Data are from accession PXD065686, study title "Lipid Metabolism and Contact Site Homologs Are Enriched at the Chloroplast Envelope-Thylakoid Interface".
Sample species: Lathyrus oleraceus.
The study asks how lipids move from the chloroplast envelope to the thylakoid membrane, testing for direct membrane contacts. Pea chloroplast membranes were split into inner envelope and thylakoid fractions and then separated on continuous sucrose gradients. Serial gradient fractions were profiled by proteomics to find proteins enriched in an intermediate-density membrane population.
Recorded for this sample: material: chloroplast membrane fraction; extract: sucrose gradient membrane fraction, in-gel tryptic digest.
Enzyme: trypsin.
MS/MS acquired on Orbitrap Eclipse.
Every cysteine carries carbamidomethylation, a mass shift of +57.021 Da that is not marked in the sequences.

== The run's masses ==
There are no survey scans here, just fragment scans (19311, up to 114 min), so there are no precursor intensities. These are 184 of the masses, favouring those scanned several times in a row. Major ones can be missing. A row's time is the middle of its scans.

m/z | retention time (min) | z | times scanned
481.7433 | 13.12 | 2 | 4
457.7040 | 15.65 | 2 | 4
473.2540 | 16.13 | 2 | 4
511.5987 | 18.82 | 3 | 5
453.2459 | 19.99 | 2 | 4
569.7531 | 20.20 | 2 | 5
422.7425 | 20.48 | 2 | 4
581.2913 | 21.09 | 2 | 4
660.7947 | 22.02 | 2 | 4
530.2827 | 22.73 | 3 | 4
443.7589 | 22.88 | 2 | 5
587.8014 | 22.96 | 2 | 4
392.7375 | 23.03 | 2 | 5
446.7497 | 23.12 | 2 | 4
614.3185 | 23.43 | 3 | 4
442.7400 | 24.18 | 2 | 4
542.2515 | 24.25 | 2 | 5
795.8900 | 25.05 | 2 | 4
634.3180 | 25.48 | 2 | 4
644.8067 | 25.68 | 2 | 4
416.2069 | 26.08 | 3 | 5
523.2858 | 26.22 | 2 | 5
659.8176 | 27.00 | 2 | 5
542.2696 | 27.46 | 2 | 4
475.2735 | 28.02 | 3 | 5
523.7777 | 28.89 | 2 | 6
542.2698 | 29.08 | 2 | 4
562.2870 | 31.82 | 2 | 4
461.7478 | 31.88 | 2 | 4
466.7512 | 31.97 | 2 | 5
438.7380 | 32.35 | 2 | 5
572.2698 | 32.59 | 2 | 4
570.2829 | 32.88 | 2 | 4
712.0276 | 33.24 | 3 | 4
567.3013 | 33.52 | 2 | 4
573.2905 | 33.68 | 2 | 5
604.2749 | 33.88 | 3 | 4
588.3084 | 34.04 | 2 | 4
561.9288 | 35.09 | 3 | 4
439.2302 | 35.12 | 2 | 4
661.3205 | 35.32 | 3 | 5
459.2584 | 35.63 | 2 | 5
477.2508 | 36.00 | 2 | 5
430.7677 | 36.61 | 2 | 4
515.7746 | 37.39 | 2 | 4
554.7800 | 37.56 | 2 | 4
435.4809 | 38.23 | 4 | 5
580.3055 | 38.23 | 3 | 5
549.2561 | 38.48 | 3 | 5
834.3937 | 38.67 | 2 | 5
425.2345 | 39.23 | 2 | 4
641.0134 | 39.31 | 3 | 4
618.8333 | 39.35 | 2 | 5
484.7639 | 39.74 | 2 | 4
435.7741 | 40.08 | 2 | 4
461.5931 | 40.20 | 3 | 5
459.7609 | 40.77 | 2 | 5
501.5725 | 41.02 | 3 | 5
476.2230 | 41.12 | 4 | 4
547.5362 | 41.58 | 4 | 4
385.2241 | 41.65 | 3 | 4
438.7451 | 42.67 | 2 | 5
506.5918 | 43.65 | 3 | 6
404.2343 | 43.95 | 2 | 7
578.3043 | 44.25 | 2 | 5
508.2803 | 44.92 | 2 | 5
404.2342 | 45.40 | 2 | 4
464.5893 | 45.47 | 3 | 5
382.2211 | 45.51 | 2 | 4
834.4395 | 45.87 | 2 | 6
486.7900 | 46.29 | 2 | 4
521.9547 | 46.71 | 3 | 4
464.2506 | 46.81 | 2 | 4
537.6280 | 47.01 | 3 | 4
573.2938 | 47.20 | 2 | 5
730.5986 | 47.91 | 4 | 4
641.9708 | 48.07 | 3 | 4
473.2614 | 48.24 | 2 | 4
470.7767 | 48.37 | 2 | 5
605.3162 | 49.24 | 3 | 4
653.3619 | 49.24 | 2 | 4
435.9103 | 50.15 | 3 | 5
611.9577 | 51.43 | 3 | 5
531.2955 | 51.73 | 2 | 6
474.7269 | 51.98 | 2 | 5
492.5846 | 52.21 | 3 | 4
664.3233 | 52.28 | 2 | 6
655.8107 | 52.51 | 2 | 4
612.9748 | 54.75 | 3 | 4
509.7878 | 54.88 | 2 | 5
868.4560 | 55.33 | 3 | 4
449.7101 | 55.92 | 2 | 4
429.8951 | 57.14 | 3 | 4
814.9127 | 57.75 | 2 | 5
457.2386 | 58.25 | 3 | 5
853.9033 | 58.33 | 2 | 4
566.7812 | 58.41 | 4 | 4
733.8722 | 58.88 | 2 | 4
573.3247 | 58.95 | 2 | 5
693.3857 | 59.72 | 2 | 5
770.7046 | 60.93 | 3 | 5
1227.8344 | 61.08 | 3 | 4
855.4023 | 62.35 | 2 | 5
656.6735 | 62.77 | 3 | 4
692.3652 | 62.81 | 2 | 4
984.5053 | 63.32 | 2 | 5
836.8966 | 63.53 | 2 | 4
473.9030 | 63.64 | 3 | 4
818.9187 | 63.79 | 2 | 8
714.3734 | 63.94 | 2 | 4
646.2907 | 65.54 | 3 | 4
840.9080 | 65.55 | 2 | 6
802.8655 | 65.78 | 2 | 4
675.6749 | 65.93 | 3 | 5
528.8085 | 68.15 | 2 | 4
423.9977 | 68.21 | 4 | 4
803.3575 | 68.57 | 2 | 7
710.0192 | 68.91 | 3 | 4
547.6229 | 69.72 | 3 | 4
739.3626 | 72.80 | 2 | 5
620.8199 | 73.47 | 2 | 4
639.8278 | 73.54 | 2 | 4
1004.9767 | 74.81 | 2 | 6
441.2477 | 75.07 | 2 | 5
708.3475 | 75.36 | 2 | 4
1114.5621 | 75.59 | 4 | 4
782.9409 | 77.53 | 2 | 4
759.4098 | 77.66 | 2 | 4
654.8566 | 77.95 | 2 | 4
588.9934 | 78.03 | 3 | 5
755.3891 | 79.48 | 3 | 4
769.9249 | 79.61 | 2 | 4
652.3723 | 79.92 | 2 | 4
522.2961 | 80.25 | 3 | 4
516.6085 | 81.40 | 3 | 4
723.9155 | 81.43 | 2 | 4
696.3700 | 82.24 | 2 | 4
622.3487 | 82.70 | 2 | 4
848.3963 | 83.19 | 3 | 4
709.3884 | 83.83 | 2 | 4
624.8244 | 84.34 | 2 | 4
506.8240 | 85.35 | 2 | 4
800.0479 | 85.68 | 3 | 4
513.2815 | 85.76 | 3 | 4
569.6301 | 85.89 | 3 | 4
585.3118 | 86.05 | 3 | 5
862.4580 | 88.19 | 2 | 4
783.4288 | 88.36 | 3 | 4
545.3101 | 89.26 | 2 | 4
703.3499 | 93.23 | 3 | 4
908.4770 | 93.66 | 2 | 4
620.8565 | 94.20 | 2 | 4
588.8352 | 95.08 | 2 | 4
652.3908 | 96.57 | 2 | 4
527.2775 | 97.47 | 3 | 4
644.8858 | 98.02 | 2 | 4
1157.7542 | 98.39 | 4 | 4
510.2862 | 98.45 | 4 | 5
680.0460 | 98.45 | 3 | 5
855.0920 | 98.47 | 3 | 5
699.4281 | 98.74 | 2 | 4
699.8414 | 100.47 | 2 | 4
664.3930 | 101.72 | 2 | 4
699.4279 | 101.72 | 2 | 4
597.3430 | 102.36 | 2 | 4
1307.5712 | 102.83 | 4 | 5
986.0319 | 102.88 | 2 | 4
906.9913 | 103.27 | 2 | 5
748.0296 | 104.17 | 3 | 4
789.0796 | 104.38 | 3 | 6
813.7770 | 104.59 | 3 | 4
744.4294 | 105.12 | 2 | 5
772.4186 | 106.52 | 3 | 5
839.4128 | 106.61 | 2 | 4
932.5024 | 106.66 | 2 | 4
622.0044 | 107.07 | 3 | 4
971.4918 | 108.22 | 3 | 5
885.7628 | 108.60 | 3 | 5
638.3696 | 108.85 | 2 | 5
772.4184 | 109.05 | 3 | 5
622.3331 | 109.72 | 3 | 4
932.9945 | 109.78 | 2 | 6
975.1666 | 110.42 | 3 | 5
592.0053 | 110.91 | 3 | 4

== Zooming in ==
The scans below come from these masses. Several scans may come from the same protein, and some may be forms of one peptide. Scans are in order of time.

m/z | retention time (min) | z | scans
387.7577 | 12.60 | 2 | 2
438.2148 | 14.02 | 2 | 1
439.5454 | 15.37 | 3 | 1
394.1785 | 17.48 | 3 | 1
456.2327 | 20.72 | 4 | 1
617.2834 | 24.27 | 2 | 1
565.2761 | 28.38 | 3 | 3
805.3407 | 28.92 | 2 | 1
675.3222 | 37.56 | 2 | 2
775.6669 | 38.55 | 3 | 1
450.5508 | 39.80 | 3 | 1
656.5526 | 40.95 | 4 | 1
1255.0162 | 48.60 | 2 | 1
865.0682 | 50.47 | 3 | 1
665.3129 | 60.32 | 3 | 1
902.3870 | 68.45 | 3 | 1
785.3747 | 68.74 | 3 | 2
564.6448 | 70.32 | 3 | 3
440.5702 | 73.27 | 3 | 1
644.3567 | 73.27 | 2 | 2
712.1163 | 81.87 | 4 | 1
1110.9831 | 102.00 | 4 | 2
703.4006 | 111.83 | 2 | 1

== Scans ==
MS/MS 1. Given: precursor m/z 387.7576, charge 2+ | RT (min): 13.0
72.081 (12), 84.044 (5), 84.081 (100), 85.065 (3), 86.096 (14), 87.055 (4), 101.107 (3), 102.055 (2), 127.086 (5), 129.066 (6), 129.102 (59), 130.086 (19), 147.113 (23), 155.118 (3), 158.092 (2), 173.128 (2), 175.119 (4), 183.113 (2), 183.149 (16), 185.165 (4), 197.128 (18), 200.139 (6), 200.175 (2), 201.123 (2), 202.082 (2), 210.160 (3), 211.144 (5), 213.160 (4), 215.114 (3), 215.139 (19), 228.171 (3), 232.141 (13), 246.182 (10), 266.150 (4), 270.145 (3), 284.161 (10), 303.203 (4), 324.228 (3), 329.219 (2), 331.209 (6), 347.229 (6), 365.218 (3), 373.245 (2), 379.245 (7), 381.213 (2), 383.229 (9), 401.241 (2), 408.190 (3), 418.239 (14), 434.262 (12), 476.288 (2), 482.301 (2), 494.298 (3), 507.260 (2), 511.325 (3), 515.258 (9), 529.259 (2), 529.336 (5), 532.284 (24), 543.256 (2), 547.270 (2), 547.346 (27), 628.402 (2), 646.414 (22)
Interpreted peaks:
mz,ion
72.081,Imm-V
84.081,Imm-K-NH3
86.096,Imm-L/I
101.107,a1+
129.102,y1-H2O+
130.086,y1-NH3+
147.113,y1+
200.175,a2+
210.160,b2-H2O+
211.144,b2-NH3+
228.171,b2+
246.182,y2+
324.228,b3-NH3+
329.219,y3-H2O+
347.229,y3+
379.245,precursor-NH3++
401.241,internal-VLST
434.262,y4+
511.325,b5-H2O+
529.336,b5+
547.346,y5+
628.402,b6+
646.414,y6+
Rank 1: KVLSTVK
ID confidence: 0.99
Source protein: Chloroplast protein import component Toc159 (Q9LKR1)

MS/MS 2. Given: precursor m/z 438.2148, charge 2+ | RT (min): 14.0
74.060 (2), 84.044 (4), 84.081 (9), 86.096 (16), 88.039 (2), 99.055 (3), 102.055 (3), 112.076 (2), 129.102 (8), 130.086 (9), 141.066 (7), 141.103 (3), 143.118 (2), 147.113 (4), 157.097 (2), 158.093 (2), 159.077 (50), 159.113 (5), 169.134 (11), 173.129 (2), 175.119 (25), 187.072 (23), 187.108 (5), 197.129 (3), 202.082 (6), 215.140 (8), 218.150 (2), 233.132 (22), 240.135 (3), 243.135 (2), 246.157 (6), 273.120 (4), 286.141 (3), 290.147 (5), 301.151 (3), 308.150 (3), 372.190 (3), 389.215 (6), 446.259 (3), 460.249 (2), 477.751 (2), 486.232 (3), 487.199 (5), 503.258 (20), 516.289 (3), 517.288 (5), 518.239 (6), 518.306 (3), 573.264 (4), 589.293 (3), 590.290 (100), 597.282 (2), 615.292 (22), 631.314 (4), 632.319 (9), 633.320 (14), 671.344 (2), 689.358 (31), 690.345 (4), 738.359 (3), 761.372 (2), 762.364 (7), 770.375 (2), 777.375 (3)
Interpreted peaks:
mz,ion
88.039,a1+
158.093,y1-NH3+
159.077,a2+
159.113,internal-VS-CO
175.119,y1+
187.072,b2+
187.108,internal-VS
202.082,internal-SN
273.120,y2-NH3+
286.141,b3+
290.147,y2+
301.151,internal-VSN
372.190,y3-NH3+
389.215,y3+
486.232,y4-NH3+
503.258,y4+
573.264,y5-NH3+
590.290,y5+
671.344,y6-H2O+
689.358,y6+
Rank 1: DAVSNVDR
ID confidence: 0.99
Source protein: Chloroplast protein import component Toc159 (Q9LKR1)

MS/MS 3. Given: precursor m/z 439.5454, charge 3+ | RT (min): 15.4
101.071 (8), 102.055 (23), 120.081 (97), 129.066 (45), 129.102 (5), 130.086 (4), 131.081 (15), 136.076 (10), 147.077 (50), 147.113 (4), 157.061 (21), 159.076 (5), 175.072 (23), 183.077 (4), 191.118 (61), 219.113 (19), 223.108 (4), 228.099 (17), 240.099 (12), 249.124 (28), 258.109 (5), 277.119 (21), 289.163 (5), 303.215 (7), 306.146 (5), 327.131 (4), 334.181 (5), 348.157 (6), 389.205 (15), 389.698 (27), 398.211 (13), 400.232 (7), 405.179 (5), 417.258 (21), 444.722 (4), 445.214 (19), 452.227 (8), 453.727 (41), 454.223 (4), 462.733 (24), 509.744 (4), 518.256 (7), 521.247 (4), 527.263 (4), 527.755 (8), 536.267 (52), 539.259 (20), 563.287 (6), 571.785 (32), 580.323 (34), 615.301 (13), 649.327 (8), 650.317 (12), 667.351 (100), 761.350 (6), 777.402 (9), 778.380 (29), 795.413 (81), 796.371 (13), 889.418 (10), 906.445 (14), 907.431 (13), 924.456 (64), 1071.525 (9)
Interpreted peaks:
mz,ion
101.071,Imm-Q
102.055,Imm-E
120.081,Imm-F
129.102,y1-H2O+
130.086,y1-NH3+
131.081,internal-SA-CO
136.076,Imm-Y
147.077,a2+
147.113,y1+
157.061,b2-H2O+
159.076,internal-SA
175.072,b2+
191.118,internal-AF-CO
219.113,internal-AF
228.099,b3-H2O+
240.099,internal-EQ-H2O
249.124,internal-FE-CO
258.109,internal-EQ
277.119,internal-FE
303.215,y2+
306.146,internal-SAF
334.181,y5++
348.157,internal-AFE
389.205,y6-H2O++
389.698,y6-NH3++
398.211,y6++
400.232,y3-NH3+
405.179,internal-FEQ
417.258,y3+
453.727,y7-H2O++
454.223,y7-NH3++
462.733,y7++
521.247,internal-SYNR
527.263,y8-H2O++
527.755,y8-NH3++
536.267,y8++
571.785,y9++
580.323,y4+
615.301,y10++
667.351,y5+
777.402,y6-H2O+
778.380,y6-NH3+
795.413,y6+
906.445,y7-H2O+
907.431,y7-NH3+
924.456,y7+
1071.525,y8+
Rank 1: SSAFEQSYNRK
ID confidence: 0.99
Source protein: Chloroplast protein import component Toc159 (Q9LKR1)

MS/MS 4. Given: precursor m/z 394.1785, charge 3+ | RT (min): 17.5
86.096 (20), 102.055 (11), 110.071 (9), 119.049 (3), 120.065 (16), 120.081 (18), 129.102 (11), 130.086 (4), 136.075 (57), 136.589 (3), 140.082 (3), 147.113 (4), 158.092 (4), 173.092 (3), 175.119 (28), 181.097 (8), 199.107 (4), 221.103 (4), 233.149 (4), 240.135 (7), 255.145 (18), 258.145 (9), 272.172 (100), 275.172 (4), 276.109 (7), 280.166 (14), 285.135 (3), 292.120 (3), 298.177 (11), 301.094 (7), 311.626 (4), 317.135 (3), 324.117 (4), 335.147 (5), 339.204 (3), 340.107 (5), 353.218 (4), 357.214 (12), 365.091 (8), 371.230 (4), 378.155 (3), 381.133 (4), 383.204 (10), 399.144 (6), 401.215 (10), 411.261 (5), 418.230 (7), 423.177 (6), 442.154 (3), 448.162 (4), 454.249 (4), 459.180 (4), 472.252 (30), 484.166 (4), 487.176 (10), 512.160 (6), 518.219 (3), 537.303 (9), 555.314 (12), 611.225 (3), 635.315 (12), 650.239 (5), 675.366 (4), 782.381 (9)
Interpreted peaks:
mz,ion
102.055,Imm-E
110.071,Imm-H
120.081,Imm-F
136.075,Imm-Y
136.589,y2++
158.092,y1-NH3+
175.119,y1+
255.145,y2-NH3+
272.172,y2+
285.135,internal-HF
335.147,b3-CH4SO+
381.133,b3-H2O+
383.204,y3-H2O+
399.144,b3+
401.215,y3+
472.252,y4+
635.315,y5+
782.381,y6+
Rank 1: NM(ox)HFYAEPR
ID confidence: 0.99
Source protein: Chloroplast stem-loop binding protein of 41 kDa a (KIW84_061687, A0A9D4W580)
Another precursor seems to contribute: LGSIPSSK (2+, m/z 394.73): y1+ 147.113, b3+ 258.145, b4+ 371.230, y4+ 418.230, b6+ 555.314, y7+ 675.366

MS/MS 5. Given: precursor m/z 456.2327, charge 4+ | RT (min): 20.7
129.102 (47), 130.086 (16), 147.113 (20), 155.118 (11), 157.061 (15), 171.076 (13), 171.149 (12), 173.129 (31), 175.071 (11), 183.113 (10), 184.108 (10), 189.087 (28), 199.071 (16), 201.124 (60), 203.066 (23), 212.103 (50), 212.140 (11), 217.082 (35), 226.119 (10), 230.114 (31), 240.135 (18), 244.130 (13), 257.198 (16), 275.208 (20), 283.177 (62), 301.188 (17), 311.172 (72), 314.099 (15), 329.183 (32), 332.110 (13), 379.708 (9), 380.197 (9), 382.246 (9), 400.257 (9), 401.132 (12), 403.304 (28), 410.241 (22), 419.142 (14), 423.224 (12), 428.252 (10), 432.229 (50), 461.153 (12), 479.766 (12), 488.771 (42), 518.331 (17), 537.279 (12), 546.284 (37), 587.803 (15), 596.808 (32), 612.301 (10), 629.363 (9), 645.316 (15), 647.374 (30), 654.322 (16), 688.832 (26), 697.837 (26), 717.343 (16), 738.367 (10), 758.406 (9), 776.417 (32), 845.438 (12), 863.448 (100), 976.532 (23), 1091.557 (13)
Interpreted peaks:
mz,ion
129.102,y1-H2O+
130.086,y1-NH3+
147.113,y1+
173.129,internal-TV-CO
175.071,internal-SD-CO
183.113,internal-TV-H2O
189.087,internal-DT-CO
199.071,internal-DT-H2O
201.124,internal-TV
203.066,internal-SD
212.103,b3-H2O+
217.082,internal-DT
230.114,b3+
244.130,internal-DK
257.198,y2-H2O+
275.208,y2+
301.188,a4+
311.172,b4-H2O+
314.099,internal-DTD-H2O
329.183,b4+
332.110,internal-DTD
379.708,y6-H2O++
380.197,y6-NH3++
400.257,a5+
403.304,y3+
410.241,b5-H2O+
419.142,internal-SDTD
423.224,y7-H2O++
428.252,b5+
432.229,y7++
461.153,internal-SEED
479.766,y8-H2O++
488.771,y8++
518.331,y4+
537.279,y9-H2O++
546.284,y9++
587.803,y10-H2O++
596.808,y10++
612.301,b7-H2O+
629.363,y5-H2O+
645.316,y11-H2O++
647.374,y5+
654.322,y11++
688.832,y12-H2O++
697.837,y12++
738.367,y13-H2O++
758.406,y6-H2O+
776.417,y6+
845.438,y7-H2O+
863.448,y7+
976.532,y8+
1091.557,y9+
Rank 1: AGTVVSDTDLSEEDKKK
ID confidence: 0.99
Source protein: Chloroplast protein import component Toc159 (Q9LKR1)

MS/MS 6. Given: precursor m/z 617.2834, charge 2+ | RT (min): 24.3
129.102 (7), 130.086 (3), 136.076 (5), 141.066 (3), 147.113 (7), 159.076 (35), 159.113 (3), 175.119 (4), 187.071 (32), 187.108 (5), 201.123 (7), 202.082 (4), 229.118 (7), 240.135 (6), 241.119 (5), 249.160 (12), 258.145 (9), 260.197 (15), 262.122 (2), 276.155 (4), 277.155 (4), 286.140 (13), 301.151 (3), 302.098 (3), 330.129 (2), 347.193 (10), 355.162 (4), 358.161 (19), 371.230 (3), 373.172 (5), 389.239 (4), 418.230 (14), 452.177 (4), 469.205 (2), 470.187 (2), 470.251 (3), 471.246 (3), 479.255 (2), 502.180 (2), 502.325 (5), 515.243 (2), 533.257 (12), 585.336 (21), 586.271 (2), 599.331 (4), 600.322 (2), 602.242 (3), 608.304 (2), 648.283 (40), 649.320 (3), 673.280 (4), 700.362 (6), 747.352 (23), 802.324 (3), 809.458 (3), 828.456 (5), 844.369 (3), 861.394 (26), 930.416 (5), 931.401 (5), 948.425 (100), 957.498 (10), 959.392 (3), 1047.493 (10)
Interpreted peaks:
mz,ion
129.102,y1-H2O+
130.086,y1-NH3+
147.113,y1+
159.076,a2+
159.113,internal-VS-CO
187.071,b2+
187.108,internal-VS
202.082,internal-SN
258.145,a3+
276.155,y2+
286.140,b3+
301.151,internal-VSN
302.098,internal-DDA
330.129,internal-VDD
347.193,y3+
355.162,b4-H2O+
373.172,b4+
418.230,y4+
469.205,b5-H2O+
470.187,b5-NH3+
515.243,y5-H2O+
533.257,y5+
648.283,y6+
747.352,y7+
844.369,y8-NH3+
861.394,y8+
930.416,y9-H2O+
931.401,y9-NH3+
948.425,y9+
1047.493,y10+
Rank 1: DAVSNVDDAAEK
ID confidence: 0.99
Source protein: Chloroplast protein import component Toc159 (Q9LKR1)

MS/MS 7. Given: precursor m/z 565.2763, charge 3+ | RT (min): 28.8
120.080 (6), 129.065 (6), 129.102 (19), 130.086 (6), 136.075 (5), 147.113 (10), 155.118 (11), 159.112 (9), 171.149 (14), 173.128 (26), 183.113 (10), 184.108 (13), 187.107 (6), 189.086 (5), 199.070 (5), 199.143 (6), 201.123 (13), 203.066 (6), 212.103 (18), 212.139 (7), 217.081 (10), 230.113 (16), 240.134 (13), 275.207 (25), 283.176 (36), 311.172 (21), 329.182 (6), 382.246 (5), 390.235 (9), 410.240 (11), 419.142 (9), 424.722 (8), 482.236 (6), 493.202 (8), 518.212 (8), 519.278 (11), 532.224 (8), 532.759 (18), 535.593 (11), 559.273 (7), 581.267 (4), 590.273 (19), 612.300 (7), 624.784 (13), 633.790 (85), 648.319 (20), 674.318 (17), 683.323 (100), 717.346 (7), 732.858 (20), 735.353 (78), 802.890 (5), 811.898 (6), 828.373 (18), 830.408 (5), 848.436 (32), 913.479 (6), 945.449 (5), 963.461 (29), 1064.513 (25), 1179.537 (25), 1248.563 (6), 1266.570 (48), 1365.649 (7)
Relative to scan 5, this peptide measures about 128.09 Da lighter. Shared peaks include that scan's b3+, b4+, y1+ and y2+. Moved by the same mass: that scan's y4+ to 390.235 (y3+ here), y5+ to 519.278 (y4+ here), y6+ to 648.319 (y5+ here), y7+ to 735.353 (y6+ here), y8+ to 848.436 (y7+ here).
Interpreted peaks:
mz,ion
129.065,b2+
129.102,y1-H2O+
130.086,y1-NH3+
147.113,y1+
171.149,internal-VV-CO
173.128,internal-TV-CO
183.113,internal-TV-H2O
187.107,y3-NH3++
189.086,internal-DT-CO
199.070,internal-DT-H2O
199.143,internal-VV
201.123,internal-TV
203.066,internal-SD
212.103,b3-H2O+
217.081,internal-DT
230.113,b3+
275.207,y2+
311.172,b4-H2O+
329.182,b4+
390.235,y3+
410.240,b5-H2O+
419.142,internal-SDTD
424.722,y7++
482.236,y8++
519.278,y4+
532.759,y9++
559.273,precursor-H2O+++
581.267,y10-H2O++
590.273,y10++
612.300,b7-H2O+
624.784,y11-H2O++
633.790,y11++
648.319,y5+
674.318,y12-H2O++
683.323,y12++
717.346,y6-H2O+
732.858,y13++
735.353,y6+
802.890,y15-H2O++
811.898,y15++
828.373,b9-H2O+
848.436,y7+
945.449,y8-H2O+
963.461,y8+
1064.513,y9+
1179.537,y10+
1248.563,y11-H2O+
1266.570,y11+
1365.649,y12+
Rank 1: AGTVVSDTDLSEEDKK
ID confidence: 0.99
Source protein: Chloroplast protein import component Toc159 (Q9LKR1)

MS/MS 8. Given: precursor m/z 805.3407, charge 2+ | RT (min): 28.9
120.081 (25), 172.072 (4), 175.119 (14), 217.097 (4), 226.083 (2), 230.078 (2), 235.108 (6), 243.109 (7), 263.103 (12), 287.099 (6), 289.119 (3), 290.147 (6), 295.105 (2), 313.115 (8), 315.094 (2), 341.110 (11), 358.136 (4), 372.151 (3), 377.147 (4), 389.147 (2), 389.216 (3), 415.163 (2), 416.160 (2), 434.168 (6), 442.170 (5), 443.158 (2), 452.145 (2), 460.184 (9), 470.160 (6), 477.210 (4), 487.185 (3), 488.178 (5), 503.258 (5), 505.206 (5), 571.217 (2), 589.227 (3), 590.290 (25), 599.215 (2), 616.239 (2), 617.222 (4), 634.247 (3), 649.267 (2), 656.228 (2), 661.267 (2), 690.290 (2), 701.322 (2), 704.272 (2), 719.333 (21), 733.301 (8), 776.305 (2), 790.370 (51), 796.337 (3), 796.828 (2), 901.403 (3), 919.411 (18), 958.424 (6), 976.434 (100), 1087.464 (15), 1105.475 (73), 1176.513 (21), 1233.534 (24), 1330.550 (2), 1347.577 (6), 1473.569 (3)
Interpreted peaks:
mz,ion
120.081,Imm-F
172.072,internal-NG
175.119,y1+
230.078,internal-DN
235.108,a2+
243.109,internal-NGA
263.103,b2+
287.099,internal-DNG
290.147,y2+
358.136,internal-DNGA
372.151,internal-NGAE
377.147,b3+
389.216,y3+
416.160,b4-H2O+
434.168,b4+
477.210,a5+
488.178,b5-NH3+
503.258,y4+
505.206,b5+
590.290,y5+
616.239,b6-H2O+
617.222,b6-NH3+
634.247,b6+
701.322,y6-H2O+
719.333,y6+
790.370,y7+
796.337,precursor-H2O++
796.828,precursor-NH3++
901.403,y8-H2O+
919.411,y8+
958.424,y9-H2O+
976.434,y9+
1087.464,y10-H2O+
1105.475,y10+
1176.513,y11+
1233.534,y12+
1330.550,y13-NH3+
1347.577,y13+
Rank 1: FDNGAEGEAESNVDR
ID confidence: 0.99
Source protein: Chloroplast protein import component Toc159 (Q9LKR1)

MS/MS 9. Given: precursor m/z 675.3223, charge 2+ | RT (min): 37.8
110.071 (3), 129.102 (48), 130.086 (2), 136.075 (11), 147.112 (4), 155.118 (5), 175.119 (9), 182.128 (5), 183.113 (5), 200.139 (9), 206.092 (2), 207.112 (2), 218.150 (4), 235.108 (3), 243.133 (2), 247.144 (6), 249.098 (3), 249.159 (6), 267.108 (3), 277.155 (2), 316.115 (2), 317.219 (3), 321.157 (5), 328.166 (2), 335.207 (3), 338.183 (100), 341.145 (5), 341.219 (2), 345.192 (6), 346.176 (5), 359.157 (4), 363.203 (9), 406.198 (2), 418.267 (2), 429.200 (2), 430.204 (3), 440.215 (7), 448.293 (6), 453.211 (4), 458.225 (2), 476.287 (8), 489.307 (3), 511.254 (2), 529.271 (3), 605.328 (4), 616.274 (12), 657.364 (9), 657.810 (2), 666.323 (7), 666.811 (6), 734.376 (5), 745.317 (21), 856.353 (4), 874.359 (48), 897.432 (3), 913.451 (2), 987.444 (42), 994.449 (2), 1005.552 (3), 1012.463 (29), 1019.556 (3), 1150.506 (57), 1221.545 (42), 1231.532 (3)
Interpreted peaks:
mz,ion
136.075,Imm-Y
175.119,y1+
182.128,b2-H2O+
183.113,b2-NH3+
200.139,b2+
207.112,internal-AY-CO
235.108,internal-AY
243.133,internal-LE
249.159,internal-YL-CO
277.155,internal-YL
321.157,y2-NH3+
335.207,a3+
338.183,y2+
345.192,b3-H2O+
346.176,b3-NH3+
363.203,b3+
406.198,internal-YLE
440.215,b7-H2O++
448.293,a4+
453.211,y3+
476.287,b4+
605.328,b5+
616.274,y4+
666.323,precursor-H2O++
666.811,precursor-NH3++
734.376,b6+
745.317,y5+
856.353,y6-H2O+
874.359,y6+
897.432,b7+
987.444,y7+
994.449,b8-H2O+
1012.463,b8+
1150.506,y8+
1221.545,y9+
Rank 1: KAYLEEYDYR
ID confidence: 0.99
Source protein: Chloroplast protein import component Toc159 (Q9LKR1)

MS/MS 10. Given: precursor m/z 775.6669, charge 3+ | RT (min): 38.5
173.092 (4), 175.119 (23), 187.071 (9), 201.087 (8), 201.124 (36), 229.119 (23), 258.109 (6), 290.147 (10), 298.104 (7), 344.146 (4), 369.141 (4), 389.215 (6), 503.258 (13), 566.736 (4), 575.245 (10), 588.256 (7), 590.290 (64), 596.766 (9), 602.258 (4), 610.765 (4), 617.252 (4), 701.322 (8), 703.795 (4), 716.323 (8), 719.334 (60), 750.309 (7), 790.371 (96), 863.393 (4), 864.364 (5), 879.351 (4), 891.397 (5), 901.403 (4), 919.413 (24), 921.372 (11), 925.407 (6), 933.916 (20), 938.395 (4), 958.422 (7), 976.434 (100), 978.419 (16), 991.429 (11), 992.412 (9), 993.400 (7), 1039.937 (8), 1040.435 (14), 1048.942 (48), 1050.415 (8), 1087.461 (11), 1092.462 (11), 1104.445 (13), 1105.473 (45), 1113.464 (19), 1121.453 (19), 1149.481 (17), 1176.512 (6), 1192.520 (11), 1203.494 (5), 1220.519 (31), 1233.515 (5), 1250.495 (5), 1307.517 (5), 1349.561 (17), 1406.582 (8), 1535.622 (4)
Relative to scan 8, this peptide measures about 715.31 Da heavier. Recurring here: that scan's y4+, y5+, y6+, y7+, y8+, y9+, y10+ and y11+. Shifted by that mass: that scan's b2+ to 978.419 (b8+ here), b3+ to 1092.462 (b9+ here), b4+ to 1149.481 (b10+ here), b5+ to 1220.519 (b11+ here), b6+ to 1349.561 (b12+ here).
Interpreted peaks:
mz,ion
173.092,internal-AE-CO
175.119,y1+
187.071,internal-EG
201.087,internal-AE
201.124,a2+
229.119,b2+
258.109,internal-GAE
290.147,y2+
344.146,b3+
389.215,y3+
503.258,y4+
566.736,b10-NH3++
575.245,b10++
590.290,y5+
610.765,b11++
701.322,y6-H2O+
703.795,b13++
716.323,b6+
719.334,y6+
790.371,y7+
863.393,b7+
901.403,y8-H2O+
919.413,y8+
925.407,y17-NH3++
933.916,y17++
958.422,y9-H2O+
976.434,y9+
978.419,b8+
991.429,y18++
1039.937,y19-H2O++
1040.435,y19-NH3++
1048.942,y19++
1087.461,y10-H2O+
1092.462,b9+
1105.473,y10+
1113.464,y20++
1149.481,b10+
1176.512,y11+
1192.520,a11+
1203.494,b11-NH3+
1220.519,b11+
1349.561,b12+
1406.582,b13+
1535.622,b14+
Rank 1: VEDDTRFDNGAEGEAESNVDR
ID confidence: 0.99
Source protein: Chloroplast protein import component Toc159 (Q9LKR1)

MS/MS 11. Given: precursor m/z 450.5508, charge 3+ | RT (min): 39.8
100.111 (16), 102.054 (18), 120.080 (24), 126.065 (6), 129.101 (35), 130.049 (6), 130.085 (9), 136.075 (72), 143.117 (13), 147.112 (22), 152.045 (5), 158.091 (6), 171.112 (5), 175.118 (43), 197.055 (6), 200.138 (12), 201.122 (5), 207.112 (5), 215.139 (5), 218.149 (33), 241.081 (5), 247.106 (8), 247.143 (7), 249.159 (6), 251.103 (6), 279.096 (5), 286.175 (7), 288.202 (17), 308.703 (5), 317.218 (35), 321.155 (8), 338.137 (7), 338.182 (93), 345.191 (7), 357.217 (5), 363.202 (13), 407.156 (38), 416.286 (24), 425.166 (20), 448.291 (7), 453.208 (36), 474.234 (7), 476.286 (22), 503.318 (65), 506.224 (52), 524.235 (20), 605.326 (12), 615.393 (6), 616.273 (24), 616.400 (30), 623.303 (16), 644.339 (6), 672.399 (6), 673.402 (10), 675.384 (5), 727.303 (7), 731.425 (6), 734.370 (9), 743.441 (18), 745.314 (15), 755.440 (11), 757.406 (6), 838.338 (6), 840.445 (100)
The same neutral mass as scan 9, at another charge, but 2 min later. Shared peaks include that scan's b4+, b5+, b6+, y1+, y2+, y3+, y4+ and y5+.
Interpreted peaks:
mz,ion
102.054,Imm-E
136.075,Imm-Y
158.091,y1-NH3+
175.118,y1+
200.138,b2+
321.155,y2-NH3+
338.182,y2+
345.191,b3-H2O+
363.202,b3+
448.291,a4+
453.208,y3+
476.286,b4+
605.326,b5+
616.273,y4+
727.303,y5-H2O+
734.370,b6+
745.314,y5+
Rank 1: KAYLEEYDYR
ID confidence: 0.99
Source protein: Chloroplast protein import component Toc159 (Q9LKR1)

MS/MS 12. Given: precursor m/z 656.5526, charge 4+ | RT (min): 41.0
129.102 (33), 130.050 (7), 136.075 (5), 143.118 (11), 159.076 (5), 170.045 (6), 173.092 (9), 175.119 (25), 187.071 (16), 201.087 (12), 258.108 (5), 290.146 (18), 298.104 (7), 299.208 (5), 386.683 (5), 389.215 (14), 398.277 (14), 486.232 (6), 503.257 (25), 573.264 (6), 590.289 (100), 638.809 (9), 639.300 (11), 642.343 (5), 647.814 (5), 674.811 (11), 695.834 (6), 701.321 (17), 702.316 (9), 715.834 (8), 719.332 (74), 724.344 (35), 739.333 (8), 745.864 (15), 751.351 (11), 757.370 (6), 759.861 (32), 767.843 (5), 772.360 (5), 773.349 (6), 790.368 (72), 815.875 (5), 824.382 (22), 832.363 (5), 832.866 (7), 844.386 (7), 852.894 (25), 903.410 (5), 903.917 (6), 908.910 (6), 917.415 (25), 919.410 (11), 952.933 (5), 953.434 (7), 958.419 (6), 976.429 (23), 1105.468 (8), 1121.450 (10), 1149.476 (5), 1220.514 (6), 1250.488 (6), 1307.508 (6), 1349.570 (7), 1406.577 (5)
Against scan 10, this peptide measures about 298.20 Da heavier. The peaks in common include scan 10's y3+, y4+, y5+, y6+, y7+, y8+, y9+ and y10+. Shifted by that mass, divided by the ion's charge: scan 10's b3+ to 642.343 (b6+ here), b10++ to 724.344 (b13++ here), b11++ to 759.861 (b14++ here), b13++ to 852.894 (b16++ here).
Interpreted peaks:
mz,ion
143.118,a2+
159.076,internal-EG-CO
173.092,internal-AE-CO
175.119,y1+
187.071,internal-EG
201.087,internal-AE
258.108,internal-GAE
290.146,y2+
299.208,b3+
386.683,y7-H2O++
389.215,y3+
398.277,b4+
486.232,y4-NH3+
503.257,y4+
573.264,y5-NH3+
590.289,y5+
638.809,b11++
642.343,b6+
695.834,b12++
701.321,y6-H2O+
715.834,b13-NH3++
719.332,y6+
724.344,b13++
751.351,b14-NH3++
757.370,b7+
759.861,b14++
772.360,y7-H2O+
773.349,y7-NH3+
790.368,y7+
815.875,b15-NH3++
824.382,b15++
844.386,b16-NH3++
852.894,b16++
908.910,b17-NH3++
917.415,b17++
919.410,y8+
952.933,b18++
953.434,b18++ isotope
958.419,y9-H2O+
976.429,y9+
1105.468,y10+
Rank 1: AVKVEDDTRFDNGAEGEAESNVDR
ID confidence: 0.99
Source protein: Chloroplast protein import component Toc159 (Q9LKR1)

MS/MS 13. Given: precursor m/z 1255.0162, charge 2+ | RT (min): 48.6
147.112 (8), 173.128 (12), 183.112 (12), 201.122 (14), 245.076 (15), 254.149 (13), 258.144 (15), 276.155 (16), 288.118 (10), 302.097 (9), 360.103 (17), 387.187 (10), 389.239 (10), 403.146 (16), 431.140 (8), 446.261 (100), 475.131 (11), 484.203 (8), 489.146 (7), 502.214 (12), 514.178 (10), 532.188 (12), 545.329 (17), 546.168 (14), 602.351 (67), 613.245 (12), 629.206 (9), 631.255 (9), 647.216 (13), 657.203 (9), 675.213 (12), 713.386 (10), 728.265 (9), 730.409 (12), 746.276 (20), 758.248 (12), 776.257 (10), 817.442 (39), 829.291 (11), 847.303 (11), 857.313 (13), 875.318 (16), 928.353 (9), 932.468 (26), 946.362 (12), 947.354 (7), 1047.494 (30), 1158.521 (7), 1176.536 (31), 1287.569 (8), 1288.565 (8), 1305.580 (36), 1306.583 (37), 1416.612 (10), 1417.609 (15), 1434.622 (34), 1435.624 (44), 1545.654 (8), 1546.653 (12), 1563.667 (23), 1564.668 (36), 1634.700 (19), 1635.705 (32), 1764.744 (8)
Interpreted peaks:
mz,ion
147.112,y1+
173.128,a2+
183.112,b2-H2O+
201.122,b2+
245.076,internal-DE
254.149,b3-H2O+
258.144,y2-H2O+
276.155,y2+
288.118,internal-TAD
302.097,internal-ADD
360.103,internal-DDE
387.187,b4+
389.239,y3+
403.146,internal-TADD
431.140,internal-ADDE
446.261,y4+
475.131,internal-DDED
484.203,b5-H2O+
489.146,internal-DEDE
502.214,b5+
545.329,y5+
602.351,y6+
613.245,b6-H2O+
631.255,b6+
713.386,y7-NH3+
730.409,y7+
817.442,y8+
857.313,b8-H2O+
875.318,b8+
928.353,b9-H2O+
932.468,y9+
946.362,b9+
1047.494,y10+
1158.521,y11-H2O+
1176.536,y11+
1287.569,y12-H2O+
1288.565,y12-H2O+ isotope
1305.580,y12+
1306.583,y12+ isotope
1416.612,y13-H2O+
1417.609,y13-H2O+ isotope
1434.622,y13+
1435.624,y13+ isotope
1545.654,y14-H2O+
1546.653,y14-H2O+ isotope
1563.667,y14+
1564.668,y14+ isotope
1634.700,y15+
1635.705,y15+ isotope
Rank 1: VTADDEDEAEEEEDDSQGVGLEK
ID confidence: 0.99
Source protein: Chloroplast protein import component Toc159 (Q9LKR1)

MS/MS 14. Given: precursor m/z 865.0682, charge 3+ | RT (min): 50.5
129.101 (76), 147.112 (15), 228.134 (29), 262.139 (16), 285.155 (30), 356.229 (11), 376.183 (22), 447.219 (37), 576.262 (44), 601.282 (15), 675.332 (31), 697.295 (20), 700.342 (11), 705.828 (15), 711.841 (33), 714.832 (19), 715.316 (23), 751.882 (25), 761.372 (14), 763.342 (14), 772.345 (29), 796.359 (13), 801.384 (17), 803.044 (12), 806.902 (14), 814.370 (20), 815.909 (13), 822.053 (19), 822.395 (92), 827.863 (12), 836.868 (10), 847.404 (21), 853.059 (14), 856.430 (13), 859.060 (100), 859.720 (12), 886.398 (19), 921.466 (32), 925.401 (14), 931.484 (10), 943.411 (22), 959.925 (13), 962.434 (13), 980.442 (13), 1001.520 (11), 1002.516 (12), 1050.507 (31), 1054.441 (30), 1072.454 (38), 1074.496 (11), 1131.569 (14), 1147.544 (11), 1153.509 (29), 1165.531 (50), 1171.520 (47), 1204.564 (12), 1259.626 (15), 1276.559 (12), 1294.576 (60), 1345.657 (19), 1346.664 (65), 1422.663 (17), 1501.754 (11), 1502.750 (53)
Interpreted peaks:
mz,ion
129.101,y1-H2O+
147.112,y1+
262.139,y2+
376.183,y3+
447.219,y4+
576.262,y5+
675.332,y6+
697.295,b9-H2O+
705.828,b15-H2O++
711.841,y12++
714.832,b15++
761.372,y13++
763.342,b16-H2O++
772.345,b16++
796.359,b10-H2O+
803.044,y23+++
814.370,b10+
822.053,y24+++
822.395,y7+
827.863,b17-H2O++
836.868,b17++
859.060,precursor-H2O+++
886.398,b18++
921.466,y8+
925.401,b11-H2O+
943.411,b11+
959.925,b19++
1050.507,y9+
1054.441,b12-H2O+
1072.454,b12+
1153.509,b13-H2O+
1165.531,y10+
1171.520,b13+
1276.559,y11-H2O+
1294.576,y11+
1422.663,y12+
Rank 1: EGGGGGGKDVEEVKEDEVFVEANDK
ID confidence: 0.99
Source protein: Chloroplast protein import component Toc159 (Q9LKR1)

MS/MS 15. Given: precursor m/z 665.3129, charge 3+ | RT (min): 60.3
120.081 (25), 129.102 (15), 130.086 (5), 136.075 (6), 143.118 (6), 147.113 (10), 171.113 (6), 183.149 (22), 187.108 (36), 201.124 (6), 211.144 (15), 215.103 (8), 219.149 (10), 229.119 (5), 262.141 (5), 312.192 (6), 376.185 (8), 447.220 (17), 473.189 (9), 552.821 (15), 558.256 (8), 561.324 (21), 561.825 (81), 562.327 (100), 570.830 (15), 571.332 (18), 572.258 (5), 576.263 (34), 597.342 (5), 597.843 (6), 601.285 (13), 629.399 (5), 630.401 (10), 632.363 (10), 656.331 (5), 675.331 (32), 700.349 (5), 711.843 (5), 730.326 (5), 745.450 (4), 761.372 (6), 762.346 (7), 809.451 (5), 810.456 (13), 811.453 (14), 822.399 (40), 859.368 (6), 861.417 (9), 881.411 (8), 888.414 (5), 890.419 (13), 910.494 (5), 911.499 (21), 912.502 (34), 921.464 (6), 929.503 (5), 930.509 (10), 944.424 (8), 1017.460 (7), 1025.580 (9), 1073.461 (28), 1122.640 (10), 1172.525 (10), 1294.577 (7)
Relative to scan 14, this peptide measures about 599.27 Da lighter. Recurring here: scan 14's y4+, y5+, y6+, y7+, y8+, y11+, y12++ and y13++. Moved by the same mass: scan 14's b10+ to 215.103 (b2+ here), b12+ to 473.189 (b4+ here), b13+ to 572.258 (b5+ here).
Interpreted peaks:
mz,ion
120.081,Imm-F
129.102,y1-H2O+
130.086,y1-NH3+
147.113,y1+
187.108,a2+
215.103,b2+
262.141,y2+
376.185,y3+
447.220,y4+
473.189,b4+
558.256,y5-H2O+
572.258,b5+
576.263,y5+
675.331,y6+
700.349,b6+
711.843,y12++
761.372,y13++
822.399,y7+
881.411,y15-H2O++
890.419,y15++
921.464,y8+
944.424,b8+
1073.461,b9+
1172.525,b10+
1294.577,y11+
Rank 1: DVEEVKEDEVFVEANDK
ID confidence: 0.99
Source protein: Chloroplast protein import component Toc159 (Q9LKR1)

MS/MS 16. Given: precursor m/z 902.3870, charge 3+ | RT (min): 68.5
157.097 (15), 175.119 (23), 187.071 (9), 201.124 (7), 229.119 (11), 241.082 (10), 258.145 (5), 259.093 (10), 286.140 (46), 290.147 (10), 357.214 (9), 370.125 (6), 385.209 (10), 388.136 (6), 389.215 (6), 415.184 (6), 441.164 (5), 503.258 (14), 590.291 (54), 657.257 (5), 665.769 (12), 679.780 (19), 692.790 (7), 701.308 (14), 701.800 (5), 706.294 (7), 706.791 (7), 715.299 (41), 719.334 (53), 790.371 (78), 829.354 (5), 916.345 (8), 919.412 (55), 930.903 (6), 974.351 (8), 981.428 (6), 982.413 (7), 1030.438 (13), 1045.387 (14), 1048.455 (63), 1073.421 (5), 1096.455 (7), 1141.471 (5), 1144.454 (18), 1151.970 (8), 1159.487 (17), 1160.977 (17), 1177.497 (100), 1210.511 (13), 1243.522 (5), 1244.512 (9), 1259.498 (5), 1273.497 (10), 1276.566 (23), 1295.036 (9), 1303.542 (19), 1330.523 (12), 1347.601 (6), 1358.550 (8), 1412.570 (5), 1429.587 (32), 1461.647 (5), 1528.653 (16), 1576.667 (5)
Interpreted peaks:
mz,ion
157.097,b2+
175.119,y1+
187.071,internal-GE
201.124,internal-EV-CO
229.119,internal-EV
241.082,internal-EE-H2O
258.145,a3+
259.093,internal-EE
286.140,b3+
290.147,y2+
357.214,a4+
370.125,internal-EEE-H2O
385.209,b4+
388.136,internal-EEE
389.215,y3+
415.184,internal-GEVE
503.258,y4+
590.291,y5+
679.780,b12++
706.294,b13-H2O++
706.791,b13-NH3++
715.299,b13++
719.334,y6+
790.371,y7+
829.354,b15++
919.412,y8+
930.903,y16++
981.428,y17++
982.413,b9+
1030.438,y9-H2O+
1048.455,y9+
1096.455,y19++
1151.970,y20-H2O++
1159.487,y10-H2O+
1160.977,y20++
1177.497,y10+
1210.511,y21++
1244.512,b11+
1276.566,y11+
1295.036,y23-NH3++
1303.542,y23++
1347.601,y12+
1358.550,b12+
1412.570,b13-NH3+
1429.587,b13+
1461.647,y13+
1528.653,b14+
1576.667,y14+
Rank 1: VGEVEDDTHFDNAVEEEAESNVDR
ID confidence: 0.99
Source protein: Chloroplast protein import component Toc159 (Q9LKR1)

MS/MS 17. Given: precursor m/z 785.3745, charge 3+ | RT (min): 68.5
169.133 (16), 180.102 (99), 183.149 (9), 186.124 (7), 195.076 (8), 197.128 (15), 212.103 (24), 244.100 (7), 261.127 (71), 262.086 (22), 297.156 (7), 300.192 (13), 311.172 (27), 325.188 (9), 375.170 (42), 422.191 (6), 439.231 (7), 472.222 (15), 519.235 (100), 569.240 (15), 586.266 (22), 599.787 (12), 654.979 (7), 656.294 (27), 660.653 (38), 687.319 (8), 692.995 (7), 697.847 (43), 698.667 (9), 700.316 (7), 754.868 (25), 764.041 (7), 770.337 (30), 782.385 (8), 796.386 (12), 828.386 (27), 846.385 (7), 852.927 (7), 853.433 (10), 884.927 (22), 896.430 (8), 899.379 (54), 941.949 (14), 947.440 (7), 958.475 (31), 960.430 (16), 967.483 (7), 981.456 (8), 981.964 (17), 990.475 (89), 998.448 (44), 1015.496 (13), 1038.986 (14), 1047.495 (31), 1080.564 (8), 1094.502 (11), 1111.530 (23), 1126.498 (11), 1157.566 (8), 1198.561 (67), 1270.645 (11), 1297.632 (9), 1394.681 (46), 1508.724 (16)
Interpreted peaks:
mz,ion
197.128,b2-CH4SO+
212.103,internal-NP
261.127,b2+
262.086,internal-M(ox)N
300.192,internal-VSL
311.172,b3-CH4SO+
325.188,internal-PNL
375.170,b3+
439.231,internal-NPNL
472.222,b4+
519.235,y4+
569.240,b5-NH3+
586.266,b5+
599.787,y10++
656.294,y5+
660.653,y17+++
697.847,y12++
698.667,y18+++
754.868,y13++
764.041,precursor-CH4SO+++
770.337,y6+
782.385,b7-CH4SO+
796.386,y14-CH4SO++
828.386,y14++
846.385,b7+
852.927,y15-CH4SO++
853.433,y15-CH4SO++ isotope
884.927,y15++
896.430,b8-CH4SO+
899.379,y7+
941.949,y16++
958.475,y17-CH4SO++
960.430,b8+
981.964,y17-NH3++
990.475,y17++
998.448,y8+
1015.496,y18-CH4SO++
1038.986,y18-NH3++
1047.495,y18++
1094.502,y9-NH3+
1111.530,y9+
1198.561,y10+
1297.632,y11+
1394.681,y12+
1508.724,y13+
Rank 1: LM(ox)NPNLM(ox)NPVSLVENHPSCR
ID confidence: 0.99
Source protein: Chloroplast protein import component Toc159 (Q9LKR1)

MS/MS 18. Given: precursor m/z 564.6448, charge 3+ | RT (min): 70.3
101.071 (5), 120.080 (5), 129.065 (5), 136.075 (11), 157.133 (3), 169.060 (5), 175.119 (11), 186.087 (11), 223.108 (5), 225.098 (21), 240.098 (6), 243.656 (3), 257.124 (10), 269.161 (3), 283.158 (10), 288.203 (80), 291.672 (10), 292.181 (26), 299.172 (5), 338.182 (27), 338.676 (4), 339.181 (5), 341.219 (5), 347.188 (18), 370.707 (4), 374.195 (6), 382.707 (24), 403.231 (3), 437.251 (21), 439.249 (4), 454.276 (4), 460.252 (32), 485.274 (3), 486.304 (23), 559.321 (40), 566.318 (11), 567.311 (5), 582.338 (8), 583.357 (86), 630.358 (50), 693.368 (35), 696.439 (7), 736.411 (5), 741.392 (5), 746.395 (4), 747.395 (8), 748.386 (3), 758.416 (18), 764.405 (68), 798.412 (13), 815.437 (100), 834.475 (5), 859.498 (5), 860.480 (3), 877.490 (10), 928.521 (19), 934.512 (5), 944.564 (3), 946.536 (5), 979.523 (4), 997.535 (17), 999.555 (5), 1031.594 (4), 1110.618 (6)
Interpreted peaks:
mz,ion
101.071,Imm-Q
175.119,y1+
186.087,internal-GQ
225.098,b2+
257.124,internal-QQ
283.158,b5++
288.203,y2+
299.172,internal-IGQ
338.182,b3+
338.676,b6-NH3++
341.219,internal-IVQ
347.188,b6++
370.707,y7-H2O++
374.195,b7-NH3++
382.707,b7++
403.231,y3+
437.251,b4+
439.249,b8++
460.252,y4+
559.321,y5+
567.311,b11++
630.358,y6+
693.368,b6+
736.411,a7+
741.392,y7-NH3+
746.395,b7-H2O+
758.416,y7+
764.405,b7+
798.412,y8-NH3+
815.437,y8+
877.490,b8+
928.521,y9+
934.512,b9+
999.555,y10+
Rank 1: SHIVQQAIGQAVGDLR
ID confidence: 0.99
Source protein: Chloroplast protein import component Toc159 (Q9LKR1)
Another precursor seems to contribute: KKFETLSYLPPLTR (3+, m/z 564.99): y4+ 486.304, y5+ 583.357, y6+ 696.439, b7+ 834.475, y7+ 859.498, y8+ 946.536, b8+ 997.535, b9+ 1110.618

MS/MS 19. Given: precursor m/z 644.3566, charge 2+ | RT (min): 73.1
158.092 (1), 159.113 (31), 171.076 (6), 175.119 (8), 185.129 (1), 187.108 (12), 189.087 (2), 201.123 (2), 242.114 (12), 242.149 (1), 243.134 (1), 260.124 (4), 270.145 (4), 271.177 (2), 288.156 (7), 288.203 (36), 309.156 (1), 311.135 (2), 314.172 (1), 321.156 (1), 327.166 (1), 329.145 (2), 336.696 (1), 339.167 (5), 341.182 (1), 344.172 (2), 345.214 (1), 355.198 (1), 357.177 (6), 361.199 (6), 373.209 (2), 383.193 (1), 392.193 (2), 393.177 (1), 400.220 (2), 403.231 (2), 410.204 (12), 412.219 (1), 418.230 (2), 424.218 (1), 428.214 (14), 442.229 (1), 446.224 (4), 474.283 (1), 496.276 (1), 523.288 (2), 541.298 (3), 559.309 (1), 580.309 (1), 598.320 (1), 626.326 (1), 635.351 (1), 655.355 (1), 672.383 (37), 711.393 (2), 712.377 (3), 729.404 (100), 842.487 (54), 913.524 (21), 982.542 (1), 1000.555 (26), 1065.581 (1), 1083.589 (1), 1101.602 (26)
Interpreted peaks:
mz,ion
158.092,y1-NH3+
159.113,a2+
171.076,internal-TS-H2O
175.119,y1+
185.129,internal-AL
187.108,b2+
189.087,internal-TS
201.123,internal-VT
242.114,internal-TSA-H2O
242.149,internal-ALG
260.124,internal-TSA
270.145,b3-H2O+
288.156,b3+
344.172,y2-NH3+
357.177,b4-H2O+
361.199,y2+
373.209,internal-TSAL
418.230,a5+
428.214,b5-H2O+
446.224,b5+
474.283,y3+
541.298,b6-H2O+
559.309,b6+
598.320,b7-H2O+
635.351,precursor-H2O++
655.355,y5-NH3+
672.383,y5+
711.393,y6-H2O+
712.377,y6-NH3+
729.404,y6+
842.487,y7+
913.524,y8+
982.542,y9-H2O+
1000.555,y9+
1083.589,y10-H2O+
1101.602,y10+
Rank 1: SVTSALGPTIWR
ID confidence: 0.99
Source protein: Chloroplast protein import component Toc159 (Q9LKR1)

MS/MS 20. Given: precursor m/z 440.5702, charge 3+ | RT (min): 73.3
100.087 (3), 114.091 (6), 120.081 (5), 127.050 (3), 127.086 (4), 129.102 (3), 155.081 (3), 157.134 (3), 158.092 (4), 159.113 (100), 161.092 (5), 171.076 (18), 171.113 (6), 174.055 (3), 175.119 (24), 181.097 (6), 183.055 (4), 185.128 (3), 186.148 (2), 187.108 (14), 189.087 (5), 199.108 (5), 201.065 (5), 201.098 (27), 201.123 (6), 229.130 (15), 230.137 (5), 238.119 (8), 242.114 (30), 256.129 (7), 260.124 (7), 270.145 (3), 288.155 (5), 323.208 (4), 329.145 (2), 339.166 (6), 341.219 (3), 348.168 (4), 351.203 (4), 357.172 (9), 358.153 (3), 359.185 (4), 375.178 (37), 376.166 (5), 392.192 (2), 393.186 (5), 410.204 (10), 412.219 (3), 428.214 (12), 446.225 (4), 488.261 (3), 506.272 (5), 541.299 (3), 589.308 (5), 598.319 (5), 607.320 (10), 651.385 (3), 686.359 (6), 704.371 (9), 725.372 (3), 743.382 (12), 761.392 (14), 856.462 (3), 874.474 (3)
Against scan 19, the neutral mass is about 31.99 Da heavier. Shared peaks include scan 19's b2+, b3+, b5+ and y1+. Moved by the same mass: scan 19's y2+ to 393.186, y3+ to 506.272, y5+ to 704.371, y6+ to 761.392, y7+ to 874.474.
Interpreted peaks:
mz,ion
127.086,internal-GP-CO
155.081,internal-GP
157.134,internal-AL-CO
158.092,y1-NH3+
159.113,a2+
161.092,internal-TS-CO
171.076,internal-TS-H2O
171.113,internal-LG
175.119,y1+
181.097,internal-PT-H2O
185.128,internal-AL
187.108,b2+
189.087,internal-TS
199.108,internal-PT
201.123,internal-VT
238.119,internal-GPT-H2O
242.114,internal-TSA-H2O
256.129,internal-GPT
260.124,internal-TSA
270.145,b3-H2O+
288.155,b3+
375.178,y2-H2O+
393.186,y2+
428.214,b5-H2O+
446.225,b5+
488.261,y3-H2O+
506.272,y3+
541.299,b6-H2O+
589.308,y4-H2O+
598.319,b7-H2O+
607.320,y4+
686.359,y5-H2O+
704.371,y5+
743.382,y6-H2O+
761.392,y6+
856.462,y7-H2O+
874.474,y7+
Rank 1: SVTSALGPTIW(diox)R
ID confidence: 0.90
Source protein: Chloroplast protein import component Toc159 (Q9LKR1)

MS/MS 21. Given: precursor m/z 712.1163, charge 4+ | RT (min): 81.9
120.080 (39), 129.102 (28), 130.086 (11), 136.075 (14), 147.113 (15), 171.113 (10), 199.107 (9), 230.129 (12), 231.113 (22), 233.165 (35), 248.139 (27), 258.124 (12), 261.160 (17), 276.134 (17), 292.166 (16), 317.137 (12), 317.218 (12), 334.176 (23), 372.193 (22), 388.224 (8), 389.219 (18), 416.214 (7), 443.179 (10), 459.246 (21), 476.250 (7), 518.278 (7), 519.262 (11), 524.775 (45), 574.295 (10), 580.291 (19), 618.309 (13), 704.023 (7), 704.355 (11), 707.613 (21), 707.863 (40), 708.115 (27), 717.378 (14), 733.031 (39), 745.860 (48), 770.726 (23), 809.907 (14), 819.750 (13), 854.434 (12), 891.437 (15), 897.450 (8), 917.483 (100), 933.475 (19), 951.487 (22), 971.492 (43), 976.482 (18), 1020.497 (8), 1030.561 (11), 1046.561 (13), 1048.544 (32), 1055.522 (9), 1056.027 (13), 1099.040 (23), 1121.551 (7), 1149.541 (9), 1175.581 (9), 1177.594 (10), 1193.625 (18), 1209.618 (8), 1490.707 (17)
Interpreted peaks:
mz,ion
120.080,Imm-F
129.102,y1-H2O+
130.086,y1-NH3+
136.075,Imm-Y
147.113,y1+
171.113,internal-GI
199.107,internal-PT
233.165,internal-FL-CO
248.139,a2+
258.124,b2-H2O+
261.160,internal-FL
276.134,b2+
292.166,internal-YK
317.218,y3+
334.176,internal-GIY
372.193,b3-NH3+
389.219,b3+
443.179,internal-PTDE
476.250,y9++
518.278,b4-H2O+
519.262,b4-NH3+
524.775,y10++
580.291,y11-H2O++
618.309,y6+
704.023,y20+++
704.355,y20+++ isotope
707.613,precursor-H2O++++
707.863,precursor-NH3++++
708.115,precursor-NH3++++ isotope
717.378,y7+
733.031,y21+++
745.860,y14++
770.726,y22+++
809.907,y15++
819.750,y23+++
854.434,y8+
891.437,y16++
933.475,b9-H2O+
951.487,b9+
976.482,y18++
1046.561,b10-H2O+
1048.544,y10+
1055.522,y20++
1056.027,b19-H2O++
1099.040,y21++
1177.594,y11+
1209.618,b11-H2O+
1490.707,y14+
Rank 1: QFLFISSAGIYKPTDEPPHVEGDAVK
ID confidence: 0.99
Source protein: Chloroplast stem-loop binding protein of 41 kDa a (KIW84_061687, A0A9D4W580)

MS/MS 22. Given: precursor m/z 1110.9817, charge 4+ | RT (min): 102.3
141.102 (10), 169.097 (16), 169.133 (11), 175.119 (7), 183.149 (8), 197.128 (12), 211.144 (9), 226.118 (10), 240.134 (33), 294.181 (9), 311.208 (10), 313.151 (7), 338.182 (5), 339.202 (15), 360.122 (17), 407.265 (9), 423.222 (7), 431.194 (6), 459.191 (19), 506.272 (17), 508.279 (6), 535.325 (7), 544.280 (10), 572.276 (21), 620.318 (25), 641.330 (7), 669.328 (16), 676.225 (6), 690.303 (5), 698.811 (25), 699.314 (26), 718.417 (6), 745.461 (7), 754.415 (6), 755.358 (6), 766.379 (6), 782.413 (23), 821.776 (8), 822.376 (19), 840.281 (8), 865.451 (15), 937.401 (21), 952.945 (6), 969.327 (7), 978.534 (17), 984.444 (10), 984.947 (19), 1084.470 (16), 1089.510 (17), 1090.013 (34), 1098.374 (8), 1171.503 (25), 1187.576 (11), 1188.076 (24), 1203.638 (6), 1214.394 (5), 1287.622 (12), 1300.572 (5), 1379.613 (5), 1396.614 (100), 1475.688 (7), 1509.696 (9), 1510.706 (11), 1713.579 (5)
Interpreted peaks:
mz,ion
141.102,internal-PA-CO
169.097,internal-PA
169.133,internal-VP-CO
175.119,y1+
183.149,internal-PL-CO
197.128,internal-VP
211.144,internal-PL
226.118,internal-PQ
240.134,internal-PAA
294.181,internal-PVP
313.151,internal-PQS
338.182,y2+
339.202,internal-LPQ
360.122,internal-PDM(ox)
407.265,internal-PVPL
423.222,internal-PLPD
459.191,internal-PDM(ox)V
506.272,y4+
535.325,internal-PAAVPV
572.276,internal-PDM(ox)VL
620.318,y5+
669.328,internal-PLPDM(ox)V
676.225,b6-NH3+
690.303,y12-NH3++
698.811,y12++
699.314,y12++ isotope
755.358,y13++
822.376,y7+
840.281,b7+
937.401,y8+
969.327,b8+
984.444,y17++
984.947,y17++ isotope
1084.470,y9+
1089.510,y19++
1090.013,y19++ isotope
1098.374,b9+
1171.503,y10+
1187.576,y21++
1188.076,y21++ isotope
1396.614,y12+
1509.696,y13+
1510.706,y13+ isotope
Rank 1: NGENDYM(ox)EEDEENGSPAAVPVPLPDM(ox)VLPQSFDSDNPAYR
ID confidence: 0.90
Source protein: Chloroplast protein import component Toc159 (Q9LKR1)

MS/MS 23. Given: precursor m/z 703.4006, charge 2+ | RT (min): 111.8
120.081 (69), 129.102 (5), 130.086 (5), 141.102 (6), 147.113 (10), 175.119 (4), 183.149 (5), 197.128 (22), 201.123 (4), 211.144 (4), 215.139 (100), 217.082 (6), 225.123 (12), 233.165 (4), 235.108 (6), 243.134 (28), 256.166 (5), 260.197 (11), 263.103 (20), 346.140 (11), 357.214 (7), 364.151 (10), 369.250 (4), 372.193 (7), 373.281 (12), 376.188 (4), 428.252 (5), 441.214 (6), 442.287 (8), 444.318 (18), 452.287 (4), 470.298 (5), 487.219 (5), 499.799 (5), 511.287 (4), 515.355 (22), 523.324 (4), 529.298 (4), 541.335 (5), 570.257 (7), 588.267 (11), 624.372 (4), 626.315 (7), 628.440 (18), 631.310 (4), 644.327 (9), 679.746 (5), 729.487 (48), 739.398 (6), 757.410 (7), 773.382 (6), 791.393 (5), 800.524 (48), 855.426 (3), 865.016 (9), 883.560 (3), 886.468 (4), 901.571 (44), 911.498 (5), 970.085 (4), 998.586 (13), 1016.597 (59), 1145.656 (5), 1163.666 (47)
Interpreted peaks:
mz,ion
120.081,Imm-F
129.102,y1-H2O+
130.086,y1-NH3+
147.113,y1+
215.139,a2+
217.082,internal-DT
225.123,b2-H2O+
235.108,internal-FD-CO
243.134,b2+
256.166,internal-LAA
260.197,y2+
263.103,internal-FD
346.140,internal-FDT-H2O
357.214,internal-ATLA
364.151,internal-FDT
369.250,internal-LAAL
372.193,b3-H2O+
373.281,y3+
376.188,internal-LFD
442.287,y9-H2O++
444.318,y4+
487.219,b4-H2O+
499.799,y10-H2O++
515.355,y5+
588.267,b5-H2O+
628.440,y6+
729.487,y7+
800.524,y8+
883.560,y9-H2O+
901.571,y9+
998.586,y10-H2O+
1016.597,y10+
1145.656,y11-H2O+
1163.666,y11+
Rank 1: ELFDTATLAALLK
ID confidence: 0.99
Source protein: Chloroplast protein import component Toc159 (Q9LKR1)

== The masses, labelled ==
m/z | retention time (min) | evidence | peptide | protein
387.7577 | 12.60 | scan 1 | KVLSTVK | Chloroplast protein import component Toc159 (Q9LKR1)
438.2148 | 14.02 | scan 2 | DAVSNVDR | Chloroplast protein import component Toc159 (Q9LKR1)
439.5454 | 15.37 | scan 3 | SSAFEQSYNRK | Chloroplast protein import component Toc159 (Q9LKR1)
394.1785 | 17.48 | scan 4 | NM(ox)HFYAEPR | Chloroplast stem-loop binding protein of 41 kDa a (A0A9D4W580)
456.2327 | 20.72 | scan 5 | AGTVVSDTDLSEEDKKK | Chloroplast protein import component Toc159 (Q9LKR1)
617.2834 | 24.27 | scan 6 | DAVSNVDDAAEK | Chloroplast protein import component Toc159 (Q9LKR1)
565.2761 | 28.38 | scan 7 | AGTVVSDTDLSEEDKK | Chloroplast protein import component Toc159 (Q9LKR1)
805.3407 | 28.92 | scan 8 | FDNGAEGEAESNVDR | Chloroplast protein import component Toc159 (Q9LKR1)
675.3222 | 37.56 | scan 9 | KAYLEEYDYR | Chloroplast protein import component Toc159 (Q9LKR1)
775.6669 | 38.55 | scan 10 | VEDDTRFDNGAEGEAESNVDR | Chloroplast protein import component Toc159 (Q9LKR1)
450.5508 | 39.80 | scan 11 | KAYLEEYDYR | Chloroplast protein import component Toc159 (Q9LKR1)
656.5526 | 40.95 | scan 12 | AVKVEDDTRFDNGAEGEAESNVDR | Chloroplast protein import component Toc159 (Q9LKR1)
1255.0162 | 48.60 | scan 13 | VTADDEDEAEEEEDDSQGVGLEK | Chloroplast protein import component Toc159 (Q9LKR1)
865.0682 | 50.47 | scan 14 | EGGGGGGKDVEEVKEDEVFVEANDK | Chloroplast protein import component Toc159 (Q9LKR1)
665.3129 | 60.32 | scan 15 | DVEEVKEDEVFVEANDK | Chloroplast protein import component Toc159 (Q9LKR1)
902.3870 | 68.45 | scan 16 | VGEVEDDTHFDNAVEEEAESNVDR | Chloroplast protein import component Toc159 (Q9LKR1)
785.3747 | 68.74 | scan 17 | LM(ox)NPNLM(ox)NPVSLVENHPSCR | Chloroplast protein import component Toc159 (Q9LKR1)
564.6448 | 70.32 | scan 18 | SHIVQQAIGQAVGDLR | Chloroplast protein import component Toc159 (Q9LKR1)
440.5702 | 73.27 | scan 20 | SVTSALGPTIW(diox)R | Chloroplast protein import component Toc159 (Q9LKR1)
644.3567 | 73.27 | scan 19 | SVTSALGPTIWR | Chloroplast protein import component Toc159 (Q9LKR1)
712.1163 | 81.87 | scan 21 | QFLFISSAGIYKPTDEPPHVEGDAVK | Chloroplast stem-loop binding protein of 41 kDa a (A0A9D4W580)
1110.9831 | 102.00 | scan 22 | NGENDYM(ox)EEDEENGSPAAVPVPLPDM(ox)VLPQSFDSDNPAYR | Chloroplast protein import component Toc159 (Q9LKR1)
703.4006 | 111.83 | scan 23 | ELFDTATLAALLK | Chloroplast protein import component Toc159 (Q9LKR1)

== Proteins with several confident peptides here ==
- Scans 1, 2, 3, 5, 6, 7, 8, 9, 10, 11, 12, 13, 14, 15, 16, 17, 18, 19, 20, 22 and 23: 19 peptides of Chloroplast protein import component Toc159 (Q9LKR1). These scans cover residues 78-125, 424-443, 516-563, 673-685, 743-759, 888-904, 936-947, 979-1014, 1140-1149 and 1174-1213 of its 1469 residues.
- Scans 4 and 21: 2 peptides of Chloroplast stem-loop binding protein of 41 kDa a (KIW84_061687, A0A9D4W580). These scans cover residues 181-206 and 340-348 of its 401 residues.